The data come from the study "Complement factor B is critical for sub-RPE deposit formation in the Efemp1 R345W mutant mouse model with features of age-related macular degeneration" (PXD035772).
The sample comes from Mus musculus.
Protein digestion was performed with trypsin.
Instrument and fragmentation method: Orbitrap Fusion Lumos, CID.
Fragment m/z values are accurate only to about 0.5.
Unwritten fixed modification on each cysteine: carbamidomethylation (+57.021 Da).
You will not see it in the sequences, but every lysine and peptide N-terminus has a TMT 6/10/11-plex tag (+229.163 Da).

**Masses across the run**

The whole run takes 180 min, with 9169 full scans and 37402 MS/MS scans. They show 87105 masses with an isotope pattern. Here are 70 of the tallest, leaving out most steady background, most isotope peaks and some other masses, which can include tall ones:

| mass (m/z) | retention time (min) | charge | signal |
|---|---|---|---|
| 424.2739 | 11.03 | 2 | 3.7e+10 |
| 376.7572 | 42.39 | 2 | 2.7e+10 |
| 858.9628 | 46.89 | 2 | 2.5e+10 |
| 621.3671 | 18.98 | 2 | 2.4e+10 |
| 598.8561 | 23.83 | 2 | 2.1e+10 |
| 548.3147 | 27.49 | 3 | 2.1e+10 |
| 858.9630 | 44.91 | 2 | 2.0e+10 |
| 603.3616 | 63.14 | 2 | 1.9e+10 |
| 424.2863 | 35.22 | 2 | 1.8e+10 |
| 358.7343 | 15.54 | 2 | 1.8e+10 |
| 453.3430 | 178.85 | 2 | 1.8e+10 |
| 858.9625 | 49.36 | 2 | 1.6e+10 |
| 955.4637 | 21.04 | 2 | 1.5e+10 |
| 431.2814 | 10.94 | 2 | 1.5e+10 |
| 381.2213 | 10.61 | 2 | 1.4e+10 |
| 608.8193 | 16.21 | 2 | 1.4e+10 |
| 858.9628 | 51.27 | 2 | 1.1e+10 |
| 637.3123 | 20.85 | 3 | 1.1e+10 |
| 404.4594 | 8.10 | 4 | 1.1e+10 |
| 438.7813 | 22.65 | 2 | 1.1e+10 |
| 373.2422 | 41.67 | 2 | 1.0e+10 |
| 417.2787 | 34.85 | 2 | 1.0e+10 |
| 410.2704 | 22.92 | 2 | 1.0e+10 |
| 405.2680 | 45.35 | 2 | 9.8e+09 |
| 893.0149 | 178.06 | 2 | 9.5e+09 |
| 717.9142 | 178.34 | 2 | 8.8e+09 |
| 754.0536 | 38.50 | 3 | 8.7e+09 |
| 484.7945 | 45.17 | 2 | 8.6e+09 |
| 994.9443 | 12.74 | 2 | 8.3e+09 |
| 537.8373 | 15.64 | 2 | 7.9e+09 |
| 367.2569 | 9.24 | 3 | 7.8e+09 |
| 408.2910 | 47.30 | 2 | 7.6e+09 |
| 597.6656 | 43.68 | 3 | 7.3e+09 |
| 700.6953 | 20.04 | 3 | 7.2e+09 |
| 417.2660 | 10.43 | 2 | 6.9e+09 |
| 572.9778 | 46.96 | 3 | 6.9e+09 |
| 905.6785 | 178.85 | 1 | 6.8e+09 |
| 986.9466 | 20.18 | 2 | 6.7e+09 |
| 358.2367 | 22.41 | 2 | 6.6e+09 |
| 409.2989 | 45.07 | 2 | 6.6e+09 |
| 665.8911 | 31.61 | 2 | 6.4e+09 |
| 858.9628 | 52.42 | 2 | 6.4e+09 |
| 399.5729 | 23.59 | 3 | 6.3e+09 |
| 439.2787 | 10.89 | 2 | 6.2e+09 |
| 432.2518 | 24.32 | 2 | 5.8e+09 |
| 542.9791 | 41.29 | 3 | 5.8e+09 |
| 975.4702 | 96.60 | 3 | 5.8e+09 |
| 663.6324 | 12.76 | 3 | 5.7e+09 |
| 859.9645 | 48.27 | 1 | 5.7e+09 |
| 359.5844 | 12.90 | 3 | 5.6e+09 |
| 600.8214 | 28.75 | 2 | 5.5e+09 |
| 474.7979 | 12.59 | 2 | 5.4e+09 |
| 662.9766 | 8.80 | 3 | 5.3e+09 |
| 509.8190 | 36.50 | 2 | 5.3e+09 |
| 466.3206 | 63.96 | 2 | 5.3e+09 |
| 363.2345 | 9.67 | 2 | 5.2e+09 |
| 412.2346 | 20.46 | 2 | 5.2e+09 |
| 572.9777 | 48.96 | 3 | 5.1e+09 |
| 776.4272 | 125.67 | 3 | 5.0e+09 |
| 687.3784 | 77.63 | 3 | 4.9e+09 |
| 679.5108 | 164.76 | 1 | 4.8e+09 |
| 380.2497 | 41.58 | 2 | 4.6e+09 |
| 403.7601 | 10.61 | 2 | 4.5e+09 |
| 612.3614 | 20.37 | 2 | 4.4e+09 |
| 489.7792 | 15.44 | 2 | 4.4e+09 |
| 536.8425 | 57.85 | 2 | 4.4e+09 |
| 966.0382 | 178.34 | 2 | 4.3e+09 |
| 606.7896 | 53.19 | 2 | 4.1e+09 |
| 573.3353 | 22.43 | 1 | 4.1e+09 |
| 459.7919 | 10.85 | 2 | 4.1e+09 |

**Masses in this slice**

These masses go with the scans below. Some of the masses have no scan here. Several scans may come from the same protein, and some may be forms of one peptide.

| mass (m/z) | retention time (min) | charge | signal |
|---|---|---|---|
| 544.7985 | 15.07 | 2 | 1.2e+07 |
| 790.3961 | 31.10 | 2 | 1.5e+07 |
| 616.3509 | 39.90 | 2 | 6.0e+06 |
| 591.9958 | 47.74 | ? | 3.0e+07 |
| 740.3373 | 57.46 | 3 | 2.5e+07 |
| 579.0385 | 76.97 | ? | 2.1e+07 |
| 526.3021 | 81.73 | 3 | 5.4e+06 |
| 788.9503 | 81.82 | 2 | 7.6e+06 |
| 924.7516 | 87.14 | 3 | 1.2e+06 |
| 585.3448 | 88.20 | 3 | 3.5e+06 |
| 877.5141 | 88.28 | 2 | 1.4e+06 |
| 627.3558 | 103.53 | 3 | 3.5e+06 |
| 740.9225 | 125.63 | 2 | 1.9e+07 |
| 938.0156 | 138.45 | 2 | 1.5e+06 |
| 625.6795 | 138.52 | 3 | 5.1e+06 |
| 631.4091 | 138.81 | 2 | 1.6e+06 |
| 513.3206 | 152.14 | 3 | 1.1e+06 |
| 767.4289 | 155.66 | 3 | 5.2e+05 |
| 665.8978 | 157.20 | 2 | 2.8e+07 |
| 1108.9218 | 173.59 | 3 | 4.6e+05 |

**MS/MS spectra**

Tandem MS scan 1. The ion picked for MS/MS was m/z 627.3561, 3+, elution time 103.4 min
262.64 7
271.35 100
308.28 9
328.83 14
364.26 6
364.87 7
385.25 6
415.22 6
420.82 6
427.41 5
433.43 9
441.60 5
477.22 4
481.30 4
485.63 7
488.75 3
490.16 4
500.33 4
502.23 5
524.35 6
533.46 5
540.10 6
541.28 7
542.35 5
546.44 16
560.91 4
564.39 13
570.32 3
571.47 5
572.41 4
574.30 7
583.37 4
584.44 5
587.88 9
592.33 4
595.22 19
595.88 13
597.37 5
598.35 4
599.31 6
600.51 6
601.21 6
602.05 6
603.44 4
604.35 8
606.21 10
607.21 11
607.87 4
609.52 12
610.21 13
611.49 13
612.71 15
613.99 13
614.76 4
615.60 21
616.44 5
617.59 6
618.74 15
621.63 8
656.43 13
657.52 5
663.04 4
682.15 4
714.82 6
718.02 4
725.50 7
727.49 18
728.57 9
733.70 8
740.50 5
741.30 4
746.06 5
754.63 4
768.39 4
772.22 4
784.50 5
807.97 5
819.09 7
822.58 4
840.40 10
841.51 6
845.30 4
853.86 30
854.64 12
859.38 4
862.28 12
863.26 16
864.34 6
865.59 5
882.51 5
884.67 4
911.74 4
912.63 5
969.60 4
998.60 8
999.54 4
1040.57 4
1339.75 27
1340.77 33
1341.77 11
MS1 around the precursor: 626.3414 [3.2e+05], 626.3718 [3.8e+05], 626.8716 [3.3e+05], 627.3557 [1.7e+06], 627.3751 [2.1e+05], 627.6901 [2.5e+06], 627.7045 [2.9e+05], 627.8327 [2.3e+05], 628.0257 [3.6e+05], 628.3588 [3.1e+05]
Sequences that fit:
#1 GQIQALASPEDPIRR: very strong
Source protein: T-complex protein 11-like protein 1 (Tcp11l1, Q8BTG3)
Identified fragments:
271.35,y4++
882.51,y7
969.60,y8
1040.57,y9
415.22,b2
727.49,b5
840.40,b6
998.60,b8
1339.75,b11
853.86,b14++
524.35,y4-NH3
822.58,b6-H2O
328.83,y5++ or b4++
612.71,y11++ or b10++
656.43,y5 or b4
728.57,b5 M+1
841.51,b6 M+1
999.54,b8 M+1

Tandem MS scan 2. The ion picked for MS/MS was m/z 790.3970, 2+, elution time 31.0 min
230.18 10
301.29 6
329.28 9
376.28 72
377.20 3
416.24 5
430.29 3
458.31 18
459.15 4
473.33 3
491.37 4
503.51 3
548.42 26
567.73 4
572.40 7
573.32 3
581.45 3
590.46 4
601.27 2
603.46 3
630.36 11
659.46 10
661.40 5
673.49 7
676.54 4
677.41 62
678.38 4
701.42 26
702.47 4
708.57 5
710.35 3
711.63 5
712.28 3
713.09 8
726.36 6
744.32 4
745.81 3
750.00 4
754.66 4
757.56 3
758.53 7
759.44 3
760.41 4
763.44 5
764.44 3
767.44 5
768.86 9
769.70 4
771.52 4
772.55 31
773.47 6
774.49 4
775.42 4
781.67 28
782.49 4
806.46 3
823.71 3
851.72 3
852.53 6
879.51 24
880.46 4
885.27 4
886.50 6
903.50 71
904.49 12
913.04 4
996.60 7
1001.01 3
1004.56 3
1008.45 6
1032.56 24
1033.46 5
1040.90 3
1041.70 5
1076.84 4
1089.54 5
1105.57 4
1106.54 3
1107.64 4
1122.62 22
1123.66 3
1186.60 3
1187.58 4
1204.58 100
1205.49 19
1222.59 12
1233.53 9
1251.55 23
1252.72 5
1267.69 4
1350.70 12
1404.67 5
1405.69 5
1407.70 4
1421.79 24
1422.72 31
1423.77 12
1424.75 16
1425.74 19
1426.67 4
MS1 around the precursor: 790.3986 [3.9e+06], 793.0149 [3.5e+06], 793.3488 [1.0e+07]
Sequences that fit:
#1 VENESDEGDK: very strong
Source protein: SWI/SNF complex subunit SMARCC1 (Smarcc1, P97496)
Identified fragments:
376.28,y1
491.37,y2
548.42,y3
677.41,y4
879.51,y6
1008.45,y7
1122.62,y8
1251.55,y9
329.28,b1
458.31,b2
572.40,b3
701.42,b4
903.50,b6
1032.56,b7
1089.54,b8
1204.58,b9
473.33,y2-H2O
659.46,y4-H2O
1105.57,y8-NH3
1233.53,y9-H2O
771.52,b5-NH3
886.50,b6-NH3
1186.60,b9-H2O
1187.58,b9-NH3
301.29,a1
430.29,a2
673.49,a4
760.41,a5
1004.56,a7
781.67,prec-H2O++
377.20,y1 M+1
459.15,b2 M+1
573.32,b3 M+1
678.38,y4 M+1
702.47,b4 M+1
880.46,y6 M+1
904.49,b6 M+1
1033.46,b7 M+1
1106.54,y8-NH3 M+1
1123.66,y8 M+1
1205.49,b9 M+1
1252.72,y9 M+1

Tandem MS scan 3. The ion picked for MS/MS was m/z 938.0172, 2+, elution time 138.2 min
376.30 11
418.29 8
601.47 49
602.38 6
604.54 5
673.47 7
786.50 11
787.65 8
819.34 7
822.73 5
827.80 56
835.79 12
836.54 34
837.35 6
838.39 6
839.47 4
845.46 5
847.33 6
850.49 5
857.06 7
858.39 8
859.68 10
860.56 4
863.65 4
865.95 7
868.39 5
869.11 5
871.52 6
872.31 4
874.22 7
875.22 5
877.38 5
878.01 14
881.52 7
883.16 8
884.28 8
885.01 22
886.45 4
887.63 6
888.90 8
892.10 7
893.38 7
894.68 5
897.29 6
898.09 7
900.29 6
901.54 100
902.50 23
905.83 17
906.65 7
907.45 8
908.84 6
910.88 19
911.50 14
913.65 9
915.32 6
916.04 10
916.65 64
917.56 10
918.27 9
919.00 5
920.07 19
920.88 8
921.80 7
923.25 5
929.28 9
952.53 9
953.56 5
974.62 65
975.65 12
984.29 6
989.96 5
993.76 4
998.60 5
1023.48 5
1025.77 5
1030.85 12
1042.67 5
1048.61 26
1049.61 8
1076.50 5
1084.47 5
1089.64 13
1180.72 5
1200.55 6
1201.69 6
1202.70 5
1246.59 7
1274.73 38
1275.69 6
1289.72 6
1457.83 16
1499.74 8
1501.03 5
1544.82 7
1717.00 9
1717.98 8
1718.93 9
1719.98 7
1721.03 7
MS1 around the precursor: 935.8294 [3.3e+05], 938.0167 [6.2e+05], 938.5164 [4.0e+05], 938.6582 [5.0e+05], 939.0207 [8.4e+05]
Sequences that fit:
#1 TSPASLDFPEPQK: very strong
Source protein: Chromosome alignment-maintaining phosphoprotein 1 (Champ1, Q8K327)
Identified fragments:
376.30,y1
601.47,y3
974.62,y6
1089.64,y7
1289.72,y9
1457.83,y11
1544.82,y12
418.29,b2
673.47,b5
786.50,b6
901.54,b7
1048.61,b8
1274.73,b10
1499.74,b12
929.28,prec-H2O++
602.38,y3 M+1
902.50,b7 M+1
975.65,y6 M+1
1049.61,b8 M+1
1275.69,b10 M+1

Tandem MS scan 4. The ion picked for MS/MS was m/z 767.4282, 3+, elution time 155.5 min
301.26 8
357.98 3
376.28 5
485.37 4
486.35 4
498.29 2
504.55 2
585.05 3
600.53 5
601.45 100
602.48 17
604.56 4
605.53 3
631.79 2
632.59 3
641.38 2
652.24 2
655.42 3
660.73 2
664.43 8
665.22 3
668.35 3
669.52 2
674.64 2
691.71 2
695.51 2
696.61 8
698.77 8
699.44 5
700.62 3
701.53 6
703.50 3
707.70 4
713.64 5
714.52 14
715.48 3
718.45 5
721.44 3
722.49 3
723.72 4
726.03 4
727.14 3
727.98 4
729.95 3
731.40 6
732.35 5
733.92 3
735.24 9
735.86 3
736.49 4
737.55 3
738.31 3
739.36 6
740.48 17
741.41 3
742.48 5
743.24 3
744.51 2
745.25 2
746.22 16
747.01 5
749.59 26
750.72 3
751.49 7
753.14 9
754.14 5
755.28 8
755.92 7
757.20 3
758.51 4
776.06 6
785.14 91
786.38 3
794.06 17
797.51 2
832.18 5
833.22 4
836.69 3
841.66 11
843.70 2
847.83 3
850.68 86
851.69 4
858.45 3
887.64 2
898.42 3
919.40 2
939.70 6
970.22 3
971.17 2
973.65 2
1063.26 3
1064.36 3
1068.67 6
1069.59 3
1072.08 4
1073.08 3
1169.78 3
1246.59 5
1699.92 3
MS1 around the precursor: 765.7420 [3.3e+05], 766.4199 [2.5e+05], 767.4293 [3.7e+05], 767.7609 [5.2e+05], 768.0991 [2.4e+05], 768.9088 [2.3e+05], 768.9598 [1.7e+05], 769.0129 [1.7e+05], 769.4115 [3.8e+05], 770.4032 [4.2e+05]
Sequences that fit:
#1 LLN[+0.9840]GPDVETGTSTAIPQK: strong
Source protein: Putative divalent cation/proton antiporter TMEM165 (Tmem165, P52875)
Identified fragments:
376.28,y1
601.45,y3
714.52,y4
973.65,y7
939.70,b7
1068.67,b8
1169.78,b9
664.43,b11++
794.06,b14++
1699.92,b15
850.68,b15++
486.35,y2-H2O
749.59,b13-H2O++
785.14,b14-H2O++
841.66,b15-H2O++
602.48,y3 M+1
715.48,y4 M+1
1069.59,b8 M+1

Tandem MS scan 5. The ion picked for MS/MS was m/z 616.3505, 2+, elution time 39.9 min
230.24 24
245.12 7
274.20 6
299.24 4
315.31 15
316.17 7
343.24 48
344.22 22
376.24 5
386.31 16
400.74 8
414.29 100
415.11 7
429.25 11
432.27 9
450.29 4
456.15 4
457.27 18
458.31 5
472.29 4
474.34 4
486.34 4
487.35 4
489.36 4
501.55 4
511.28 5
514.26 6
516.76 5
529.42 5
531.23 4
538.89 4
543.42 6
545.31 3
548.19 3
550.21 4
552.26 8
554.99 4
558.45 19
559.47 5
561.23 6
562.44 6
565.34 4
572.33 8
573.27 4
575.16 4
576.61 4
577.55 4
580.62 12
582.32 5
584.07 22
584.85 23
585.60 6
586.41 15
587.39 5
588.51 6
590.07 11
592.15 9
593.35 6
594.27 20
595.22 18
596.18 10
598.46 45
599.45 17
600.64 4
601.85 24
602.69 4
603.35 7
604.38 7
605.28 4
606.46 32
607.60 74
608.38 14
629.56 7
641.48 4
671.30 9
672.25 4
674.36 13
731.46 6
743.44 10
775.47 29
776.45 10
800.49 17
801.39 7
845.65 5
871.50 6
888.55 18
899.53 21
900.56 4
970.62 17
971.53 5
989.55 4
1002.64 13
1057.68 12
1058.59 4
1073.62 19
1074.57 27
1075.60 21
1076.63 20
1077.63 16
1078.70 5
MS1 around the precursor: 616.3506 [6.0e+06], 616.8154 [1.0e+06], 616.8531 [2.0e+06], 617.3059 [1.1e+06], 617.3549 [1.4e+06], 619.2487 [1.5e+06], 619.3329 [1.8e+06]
Sequences that fit:
#1 NLTANGVASR: very strong
Source protein: Exportin-4 (Xpo4, Q9ESJ0)
Identified fragments:
432.27,y4
489.36,y5
603.35,y6
674.36,y7
775.47,y8
888.55,y9
344.22,b1
457.27,b2
558.45,b3
629.56,b4
743.44,b5
800.49,b6
899.53,b7
970.62,b8
1057.68,b9
414.29,y4-H2O
472.29,y5-NH3
607.60,prec-H2O++
415.11,y4-H2O M+1
458.31,b2 M+1
559.47,b3 M+1
776.45,y8 M+1
801.39,b6 M+1
900.56,b7 M+1
971.53,b8 M+1
1058.59,b9 M+1

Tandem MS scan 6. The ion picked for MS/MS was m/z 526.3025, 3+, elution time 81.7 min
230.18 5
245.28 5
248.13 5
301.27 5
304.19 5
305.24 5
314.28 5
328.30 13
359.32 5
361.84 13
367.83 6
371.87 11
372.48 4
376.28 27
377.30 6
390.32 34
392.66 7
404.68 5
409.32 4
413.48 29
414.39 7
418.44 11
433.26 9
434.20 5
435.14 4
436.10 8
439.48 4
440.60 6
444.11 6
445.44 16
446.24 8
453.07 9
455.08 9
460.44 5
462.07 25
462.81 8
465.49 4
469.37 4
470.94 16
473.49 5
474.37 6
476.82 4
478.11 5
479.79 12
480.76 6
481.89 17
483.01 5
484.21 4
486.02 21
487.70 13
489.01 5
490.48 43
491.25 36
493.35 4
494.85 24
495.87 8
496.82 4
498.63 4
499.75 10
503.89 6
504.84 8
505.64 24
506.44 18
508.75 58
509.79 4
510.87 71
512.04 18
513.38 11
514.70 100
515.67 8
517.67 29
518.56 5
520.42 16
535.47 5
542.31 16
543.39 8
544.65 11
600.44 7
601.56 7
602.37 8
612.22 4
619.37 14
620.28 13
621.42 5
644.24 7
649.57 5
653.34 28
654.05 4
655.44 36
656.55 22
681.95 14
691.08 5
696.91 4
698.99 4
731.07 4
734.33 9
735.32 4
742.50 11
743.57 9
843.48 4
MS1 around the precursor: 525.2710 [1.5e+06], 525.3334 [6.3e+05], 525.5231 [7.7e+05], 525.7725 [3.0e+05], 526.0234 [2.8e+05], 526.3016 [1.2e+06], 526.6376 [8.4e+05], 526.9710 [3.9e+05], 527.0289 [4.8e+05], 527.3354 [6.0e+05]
Sequences that fit:
#1 AQIISTDENK: very strong
Source protein: Tudor domain-containing protein 7 (Tdrd7, Q8K1H1)
Identified fragments:
376.28,y1
490.48,y2
619.37,y3
734.33,y4
418.44,y5++
462.07,y6++
301.27,b1
542.31,b3
655.44,b4
742.50,b5
371.87,b5++
843.48,b6
479.79,b7++
470.94,b7-H2O++
520.42,prec-H2O+++
377.30,y1 M+1
543.39,b3 M+1
735.32,y4 M+1

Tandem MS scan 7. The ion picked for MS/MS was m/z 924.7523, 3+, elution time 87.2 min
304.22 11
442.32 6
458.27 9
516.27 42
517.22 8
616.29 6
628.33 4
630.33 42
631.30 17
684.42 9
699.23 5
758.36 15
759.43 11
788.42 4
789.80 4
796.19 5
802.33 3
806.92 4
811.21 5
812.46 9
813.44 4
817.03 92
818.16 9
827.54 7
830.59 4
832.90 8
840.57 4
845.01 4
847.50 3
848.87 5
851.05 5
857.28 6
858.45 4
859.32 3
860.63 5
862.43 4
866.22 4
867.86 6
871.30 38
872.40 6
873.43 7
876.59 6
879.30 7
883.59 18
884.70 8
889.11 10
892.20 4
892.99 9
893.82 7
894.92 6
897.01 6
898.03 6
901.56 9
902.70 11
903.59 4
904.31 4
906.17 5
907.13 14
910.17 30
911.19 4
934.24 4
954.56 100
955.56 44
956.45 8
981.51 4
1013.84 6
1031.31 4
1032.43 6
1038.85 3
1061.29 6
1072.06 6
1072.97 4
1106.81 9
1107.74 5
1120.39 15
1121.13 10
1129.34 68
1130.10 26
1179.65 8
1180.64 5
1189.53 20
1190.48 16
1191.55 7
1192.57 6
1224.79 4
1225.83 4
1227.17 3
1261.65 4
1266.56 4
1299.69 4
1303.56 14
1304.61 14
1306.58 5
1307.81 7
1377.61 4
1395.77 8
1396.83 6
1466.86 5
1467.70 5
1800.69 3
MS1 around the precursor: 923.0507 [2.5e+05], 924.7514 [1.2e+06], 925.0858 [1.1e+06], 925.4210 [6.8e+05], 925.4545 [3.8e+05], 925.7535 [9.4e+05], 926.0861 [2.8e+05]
Sequences that fit:
#1 VEPEQAAPQSEADCCLQNPDER: very strong
Source protein: ADP-ribosylation factor-like protein 13B (Arl13b, Q640N2)
Identified fragments:
304.22,y2
516.27,y4
630.33,y5
758.36,y6
1306.58,y10
1377.61,y11
910.17,y15++
458.27,b2
684.42,b4
812.46,b5
883.59,b6
954.56,b7
1179.65,b9
1395.77,b11
1466.86,b12
1072.06,b17++
1129.34,b18++
1299.69,b21++
862.43,b14-H2O++
871.30,b14++ or y7
517.22,y4 M+1
631.30,y5 M+1
813.44,b5 M+1
884.70,b6 M+1
955.56,b7 M+1
1180.64,b9 M+1
1396.83,b11 M+1
1467.70,b12 M+1

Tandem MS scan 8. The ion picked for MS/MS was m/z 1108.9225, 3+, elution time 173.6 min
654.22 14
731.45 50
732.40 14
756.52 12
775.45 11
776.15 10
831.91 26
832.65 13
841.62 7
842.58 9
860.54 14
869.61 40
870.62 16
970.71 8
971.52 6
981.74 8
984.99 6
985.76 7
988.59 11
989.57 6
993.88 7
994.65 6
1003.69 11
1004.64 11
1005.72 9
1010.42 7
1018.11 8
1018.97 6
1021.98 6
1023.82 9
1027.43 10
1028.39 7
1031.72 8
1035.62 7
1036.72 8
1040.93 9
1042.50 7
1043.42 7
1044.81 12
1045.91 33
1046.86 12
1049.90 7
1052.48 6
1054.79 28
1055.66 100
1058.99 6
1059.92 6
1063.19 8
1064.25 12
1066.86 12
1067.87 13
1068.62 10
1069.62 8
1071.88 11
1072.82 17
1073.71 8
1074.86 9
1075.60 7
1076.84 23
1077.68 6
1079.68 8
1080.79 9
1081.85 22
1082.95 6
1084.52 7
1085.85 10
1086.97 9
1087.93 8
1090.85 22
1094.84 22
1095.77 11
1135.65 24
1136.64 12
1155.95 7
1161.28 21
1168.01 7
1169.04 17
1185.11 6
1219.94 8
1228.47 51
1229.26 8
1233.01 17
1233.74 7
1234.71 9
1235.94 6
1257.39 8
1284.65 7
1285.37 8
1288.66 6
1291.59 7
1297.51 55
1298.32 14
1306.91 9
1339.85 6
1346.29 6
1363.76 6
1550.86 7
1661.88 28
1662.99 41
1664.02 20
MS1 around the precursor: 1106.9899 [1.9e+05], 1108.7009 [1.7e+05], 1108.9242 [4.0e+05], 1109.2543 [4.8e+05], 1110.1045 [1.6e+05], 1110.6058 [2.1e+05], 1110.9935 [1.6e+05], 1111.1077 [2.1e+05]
Sequences that fit:
#1 RVSAILPGAPDN[+0.9840]ELPSNEVFQEPEEK: weak
#2 RVSAILPGAPDNELPSN[+0.9840]EVFQEPEEK: very weak
#3 RVSAILPGAPDNELPSNEVFQEPEEK isolated at M+1: very weak
A deamidated peptide is hard to tell from a heavier isotope of the unmodified one.
Source protein: Protein Niban 1 (Niban1, Q3UW53)
Identified fragments for the first candidate:
731.45,y4
860.54,y5
988.59,y6
1135.65,y7
1234.71,y8
1363.76,y9
1661.88,y12
1067.87,y16++
1228.47,y20++
1285.37,y21++
756.52,b5
869.61,b6
1023.82,b8
1094.84,b9
1306.91,b11
654.22,b11++
1550.86,b13
776.15,b13++
832.65,b14++
981.74,b17++
1045.91,b18++
1297.51,b22++
1346.29,b23++
841.62,a6
732.40,y4 M+1
870.62,b6 M+1
989.57,y6 M+1
1136.64,y7 M+1

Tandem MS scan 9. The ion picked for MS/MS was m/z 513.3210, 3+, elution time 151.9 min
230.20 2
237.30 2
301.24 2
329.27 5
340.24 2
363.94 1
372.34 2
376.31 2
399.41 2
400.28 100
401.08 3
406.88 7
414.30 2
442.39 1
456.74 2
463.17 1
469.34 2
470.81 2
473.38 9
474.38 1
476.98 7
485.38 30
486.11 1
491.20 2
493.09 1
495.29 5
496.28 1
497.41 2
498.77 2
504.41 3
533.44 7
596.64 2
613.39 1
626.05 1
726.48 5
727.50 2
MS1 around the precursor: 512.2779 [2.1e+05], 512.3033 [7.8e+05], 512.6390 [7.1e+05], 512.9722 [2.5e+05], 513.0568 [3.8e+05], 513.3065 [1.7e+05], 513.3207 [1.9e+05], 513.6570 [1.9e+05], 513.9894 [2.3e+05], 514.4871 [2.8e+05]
Sequences that fit:
#1 HVFLPELPK: strong
Source protein: Chromosome alignment-maintaining phosphoprotein 1 (Champ1, Q8K327)
Identified fragments:
473.38,y2
406.88,y5++
726.48,b4
476.98,b6++
533.44,b7++
474.38,y2 M+1
727.50,b4 M+1

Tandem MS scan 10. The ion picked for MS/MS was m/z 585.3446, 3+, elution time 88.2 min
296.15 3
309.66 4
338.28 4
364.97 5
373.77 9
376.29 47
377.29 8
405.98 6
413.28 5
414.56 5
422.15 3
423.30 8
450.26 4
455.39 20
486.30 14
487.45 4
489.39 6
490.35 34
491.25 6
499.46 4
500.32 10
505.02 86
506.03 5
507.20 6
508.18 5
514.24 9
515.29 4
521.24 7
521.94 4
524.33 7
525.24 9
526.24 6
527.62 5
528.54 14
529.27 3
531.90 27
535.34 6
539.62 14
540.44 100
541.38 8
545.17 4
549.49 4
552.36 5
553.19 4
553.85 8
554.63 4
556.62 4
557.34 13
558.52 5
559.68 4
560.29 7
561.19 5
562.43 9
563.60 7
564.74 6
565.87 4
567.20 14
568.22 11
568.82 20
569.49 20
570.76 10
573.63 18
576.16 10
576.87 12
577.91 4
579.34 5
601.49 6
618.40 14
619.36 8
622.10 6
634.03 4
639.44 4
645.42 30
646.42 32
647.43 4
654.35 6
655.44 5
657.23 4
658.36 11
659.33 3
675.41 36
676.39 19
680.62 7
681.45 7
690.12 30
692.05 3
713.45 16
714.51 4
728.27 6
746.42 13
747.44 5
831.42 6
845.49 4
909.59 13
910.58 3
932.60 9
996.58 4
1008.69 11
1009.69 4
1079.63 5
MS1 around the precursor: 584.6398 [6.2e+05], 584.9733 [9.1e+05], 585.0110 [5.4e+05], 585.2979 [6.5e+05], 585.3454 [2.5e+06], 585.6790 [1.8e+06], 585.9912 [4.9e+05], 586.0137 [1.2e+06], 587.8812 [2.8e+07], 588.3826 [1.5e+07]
Sequences that fit:
#1 EVSPAPVVAGQNK: very strong
Source protein: Signal-induced proliferation-associated 1-like protein 3 (Sipa1l3, G3X9J0)
Identified fragments:
376.29,y1
490.35,y2
618.40,y3
675.41,y4
746.42,y5
373.77,y5++
845.49,y6
423.30,y6++
713.45,b5
909.59,b7
455.39,b7++
1008.69,b8
505.02,b8++
1079.63,b9
540.44,b9++
568.82,b10++
690.12,b12++
658.36,y4-NH3
377.29,y1 M+1
491.25,y2 M+1
659.33,y4-NH3 M+1
676.39,y4 M+1
714.51,b5 M+1
747.44,y5 M+1
910.58,b7 M+1
1009.69,b8 M+1

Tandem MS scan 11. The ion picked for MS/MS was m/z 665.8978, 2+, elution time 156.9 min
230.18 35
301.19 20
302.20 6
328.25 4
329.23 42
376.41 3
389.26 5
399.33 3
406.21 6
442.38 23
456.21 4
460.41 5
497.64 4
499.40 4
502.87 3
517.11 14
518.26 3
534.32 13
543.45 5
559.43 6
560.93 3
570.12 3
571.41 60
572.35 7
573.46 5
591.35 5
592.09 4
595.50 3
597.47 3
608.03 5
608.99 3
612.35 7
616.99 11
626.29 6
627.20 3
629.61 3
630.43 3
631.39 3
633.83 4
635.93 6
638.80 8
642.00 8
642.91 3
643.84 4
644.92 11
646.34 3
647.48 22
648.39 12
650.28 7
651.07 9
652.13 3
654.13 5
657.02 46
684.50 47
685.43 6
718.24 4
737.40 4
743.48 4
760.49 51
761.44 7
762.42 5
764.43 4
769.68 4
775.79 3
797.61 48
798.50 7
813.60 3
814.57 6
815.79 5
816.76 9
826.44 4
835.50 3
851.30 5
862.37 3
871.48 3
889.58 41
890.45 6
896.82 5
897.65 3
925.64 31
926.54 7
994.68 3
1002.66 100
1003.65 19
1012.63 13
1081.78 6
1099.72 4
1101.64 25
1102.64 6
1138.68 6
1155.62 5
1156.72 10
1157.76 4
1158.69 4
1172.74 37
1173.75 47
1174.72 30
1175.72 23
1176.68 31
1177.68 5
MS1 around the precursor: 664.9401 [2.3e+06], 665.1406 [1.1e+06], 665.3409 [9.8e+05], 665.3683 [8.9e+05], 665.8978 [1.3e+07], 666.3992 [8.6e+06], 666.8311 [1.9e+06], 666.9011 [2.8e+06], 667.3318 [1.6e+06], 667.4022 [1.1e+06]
Sequences that fit:
#1 VLELIQSSGR: very strong
Source protein: UMP-CMP kinase 2, mitochondrial (Cmpk2, Q3U5Q7)
Identified fragments:
406.21,y4
534.32,y5
647.48,y6
760.49,y7
889.58,y8
1002.66,y9
329.23,b1
442.38,b2
571.41,b3
684.50,b4
797.61,b5
925.64,b6
1012.63,b7
1099.72,b8
1156.72,b9
389.26,y4-NH3
743.48,y7-NH3
871.48,y8-H2O
994.68,b7-H2O
1081.78,b8-H2O
1138.68,b9-H2O
543.45,a3
301.19,y3-H2O or a1
657.02,prec-H2O++
572.35,b3 M+1
648.39,y6 M+1
685.43,b4 M+1
761.44,y7 M+1
798.50,b5 M+1
890.45,y8 M+1
926.54,b6 M+1
1003.65,y9 M+1
1157.76,b9 M+1

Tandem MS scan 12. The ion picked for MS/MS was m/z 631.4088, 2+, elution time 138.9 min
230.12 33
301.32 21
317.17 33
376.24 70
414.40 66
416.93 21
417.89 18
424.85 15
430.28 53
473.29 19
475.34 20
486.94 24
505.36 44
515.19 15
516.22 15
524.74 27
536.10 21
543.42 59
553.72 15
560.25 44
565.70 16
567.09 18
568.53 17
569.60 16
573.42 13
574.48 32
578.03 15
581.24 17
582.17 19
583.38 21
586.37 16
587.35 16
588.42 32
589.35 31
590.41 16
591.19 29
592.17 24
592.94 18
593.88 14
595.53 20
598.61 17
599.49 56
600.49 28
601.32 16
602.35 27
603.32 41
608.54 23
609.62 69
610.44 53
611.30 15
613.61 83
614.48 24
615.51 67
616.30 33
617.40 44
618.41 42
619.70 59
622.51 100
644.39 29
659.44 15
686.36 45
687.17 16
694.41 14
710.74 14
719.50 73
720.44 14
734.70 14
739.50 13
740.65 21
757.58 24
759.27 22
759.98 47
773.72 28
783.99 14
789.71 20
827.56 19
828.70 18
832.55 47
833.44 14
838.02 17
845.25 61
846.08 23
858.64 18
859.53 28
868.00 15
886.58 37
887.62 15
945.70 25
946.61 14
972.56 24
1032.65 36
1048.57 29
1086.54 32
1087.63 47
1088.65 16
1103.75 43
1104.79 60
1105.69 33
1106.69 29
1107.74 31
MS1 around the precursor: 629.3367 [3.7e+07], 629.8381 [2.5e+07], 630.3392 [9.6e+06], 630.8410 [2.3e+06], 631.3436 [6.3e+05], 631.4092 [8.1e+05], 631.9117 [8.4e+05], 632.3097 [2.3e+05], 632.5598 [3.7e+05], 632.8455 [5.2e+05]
Sequences that fit:
#1 SLLTIEK: very strong
Source protein: Mediator of DNA damage checkpoint protein 1 (Mdc1, Q5PSV9)
Identified fragments:
376.24,y1
505.36,y2
719.50,y4
832.55,y5
416.93,y5++
945.70,y6
473.29,y6++
317.17,b1
430.28,b2
543.42,b3
644.39,b4
757.58,b5
886.58,b6
739.50,b5-H2O
622.51,prec-H2O++
720.44,y4 M+1
833.44,y5 M+1
887.62,b6 M+1
946.61,y6 M+1

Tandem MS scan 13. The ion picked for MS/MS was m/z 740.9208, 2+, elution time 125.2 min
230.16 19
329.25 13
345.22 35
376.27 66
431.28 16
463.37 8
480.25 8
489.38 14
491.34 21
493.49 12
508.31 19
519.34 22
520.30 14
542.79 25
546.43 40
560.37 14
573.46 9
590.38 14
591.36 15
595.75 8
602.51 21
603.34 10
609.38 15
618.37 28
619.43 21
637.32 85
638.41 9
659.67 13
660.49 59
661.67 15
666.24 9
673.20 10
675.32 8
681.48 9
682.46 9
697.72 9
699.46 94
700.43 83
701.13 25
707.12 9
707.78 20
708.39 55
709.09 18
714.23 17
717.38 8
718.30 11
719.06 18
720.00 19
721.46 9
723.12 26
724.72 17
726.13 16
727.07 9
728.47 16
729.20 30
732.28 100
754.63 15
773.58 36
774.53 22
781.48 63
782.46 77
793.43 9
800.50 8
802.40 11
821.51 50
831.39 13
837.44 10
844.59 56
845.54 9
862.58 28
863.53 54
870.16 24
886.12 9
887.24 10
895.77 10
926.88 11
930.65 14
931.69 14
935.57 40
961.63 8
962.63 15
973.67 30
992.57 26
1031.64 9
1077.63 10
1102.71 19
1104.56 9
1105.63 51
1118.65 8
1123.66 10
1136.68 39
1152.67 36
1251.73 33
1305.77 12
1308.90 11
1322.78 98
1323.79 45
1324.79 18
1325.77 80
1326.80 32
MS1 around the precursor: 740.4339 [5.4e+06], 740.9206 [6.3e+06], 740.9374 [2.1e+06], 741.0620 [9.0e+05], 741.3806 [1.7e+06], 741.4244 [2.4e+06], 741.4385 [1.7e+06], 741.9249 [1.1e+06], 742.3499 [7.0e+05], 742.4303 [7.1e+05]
Sequences that fit:
#1 DYEALNGLK: very strong
Source protein: Chitinase-like protein 3 (Chil3, O35744) (or a close relative)
Identified fragments:
376.27,y1
489.38,y2
546.43,y3
660.49,y4
773.58,y5
844.59,y6
973.67,y7
1136.68,y8
345.22,b1
508.31,b2
637.32,b3
708.39,b4
821.51,b5
935.57,b6
992.57,b7
1105.63,b8
1118.65,y8-H2O
480.25,a2
609.38,a3
1077.63,a8
732.28,prec-H2O++
638.41,b3 M+1
661.67,y4 M+1
774.53,y5 M+1
845.54,y6 M+1

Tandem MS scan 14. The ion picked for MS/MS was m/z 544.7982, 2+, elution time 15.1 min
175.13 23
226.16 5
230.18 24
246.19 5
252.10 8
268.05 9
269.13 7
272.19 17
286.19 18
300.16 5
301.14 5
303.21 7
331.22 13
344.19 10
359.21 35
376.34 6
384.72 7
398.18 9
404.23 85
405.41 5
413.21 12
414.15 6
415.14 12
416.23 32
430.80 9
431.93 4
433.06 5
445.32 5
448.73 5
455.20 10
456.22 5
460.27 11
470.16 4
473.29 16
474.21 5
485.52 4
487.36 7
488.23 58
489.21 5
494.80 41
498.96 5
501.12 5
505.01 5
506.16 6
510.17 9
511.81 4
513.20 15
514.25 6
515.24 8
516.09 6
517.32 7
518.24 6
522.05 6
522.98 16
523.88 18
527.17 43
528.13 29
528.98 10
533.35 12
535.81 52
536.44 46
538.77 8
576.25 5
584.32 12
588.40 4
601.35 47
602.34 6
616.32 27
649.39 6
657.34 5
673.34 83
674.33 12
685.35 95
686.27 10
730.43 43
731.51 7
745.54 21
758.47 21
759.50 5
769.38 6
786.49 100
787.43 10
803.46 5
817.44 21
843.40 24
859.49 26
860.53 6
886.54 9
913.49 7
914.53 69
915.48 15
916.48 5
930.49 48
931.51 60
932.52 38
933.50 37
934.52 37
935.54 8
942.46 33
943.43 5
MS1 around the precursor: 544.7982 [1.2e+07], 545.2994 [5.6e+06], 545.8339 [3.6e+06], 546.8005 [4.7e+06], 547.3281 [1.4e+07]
Sequences that fit:
#1 EEQGIQR: very strong
Source protein: Potassium voltage-gated channel subfamily A member 5 (Kcna5, Q61762)
Identified fragments:
175.13,y1
303.21,y2
416.23,y3
473.29,y4
601.35,y5
730.43,y6
359.21,b1
488.23,b2
616.32,b3
673.34,b4
786.49,b5
914.53,b6
286.19,y2-NH3
398.18,y3-H2O
584.32,y5-NH3
470.16,b2-H2O
769.38,b5-NH3
331.22,a1
460.27,a2
588.40,a3
758.47,a5
886.54,a6
535.81,prec-H2O++
474.21,y4 M+1
489.21,b2 M+1
602.34,y5 M+1
674.33,b4 M+1
731.51,y6 M+1
787.43,b5 M+1
915.48,b6 M+1

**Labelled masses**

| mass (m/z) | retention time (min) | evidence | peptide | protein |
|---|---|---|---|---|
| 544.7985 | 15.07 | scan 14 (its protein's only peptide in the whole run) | EEQGIQR | Kcna5 (rests on one peptide) |
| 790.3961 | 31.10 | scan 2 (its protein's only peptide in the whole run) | VENESDEGDK | Smarcc1 (rests on one peptide) |
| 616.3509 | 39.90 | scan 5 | NLTANGVASR | Xpo4 |
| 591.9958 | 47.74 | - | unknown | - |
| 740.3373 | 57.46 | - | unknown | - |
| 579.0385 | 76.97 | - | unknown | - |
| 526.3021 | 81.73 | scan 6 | AQIISTDENK | Tdrd7 |
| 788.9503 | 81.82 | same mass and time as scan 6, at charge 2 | AQIISTDENK | Tdrd7 |
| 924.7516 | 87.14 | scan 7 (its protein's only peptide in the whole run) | VEPEQAAPQSEADCCLQNPDER | Arl13b (rests on one peptide) |
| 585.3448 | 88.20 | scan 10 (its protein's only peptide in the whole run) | EVSPAPVVAGQNK | Sipa1l3 (rests on one peptide) |
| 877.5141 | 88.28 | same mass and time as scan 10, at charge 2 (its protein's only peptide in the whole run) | EVSPAPVVAGQNK | Sipa1l3 (rests on one peptide) |
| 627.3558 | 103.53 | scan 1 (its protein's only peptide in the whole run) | GQIQALASPEDPIRR | Tcp11l1 (rests on one peptide) |
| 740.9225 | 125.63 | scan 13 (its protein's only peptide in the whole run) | DYEALNGLK | Chil3 (or a close relative) (rests on one peptide) |
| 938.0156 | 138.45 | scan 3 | TSPASLDFPEPQK | Champ1 |
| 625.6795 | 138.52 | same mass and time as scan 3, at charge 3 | TSPASLDFPEPQK | Champ1 |
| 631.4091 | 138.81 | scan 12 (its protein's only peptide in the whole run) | SLLTIEK | Mdc1 (rests on one peptide) |
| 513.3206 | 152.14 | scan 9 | HVFLPELPK | Champ1 |
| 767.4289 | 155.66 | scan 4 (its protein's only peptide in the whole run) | LLN[+0.9840]GPDVETGTSTAIPQK | Tmem165 (rests on one peptide) |
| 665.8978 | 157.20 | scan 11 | VLELIQSSGR | Cmpk2 |
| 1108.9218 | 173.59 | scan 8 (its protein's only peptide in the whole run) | RVSAILPGAPDN[+0.9840]ELPSNEVFQEPEEK (uncertain) | Niban1 (rests on one peptide) |

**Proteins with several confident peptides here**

- Scans 3 and 9: 2 peptides of Chromosome alignment-maintaining phosphoprotein 1 (Champ1, Q8K327). These scans cover residues 447-459 and 547-555 of its 802 residues.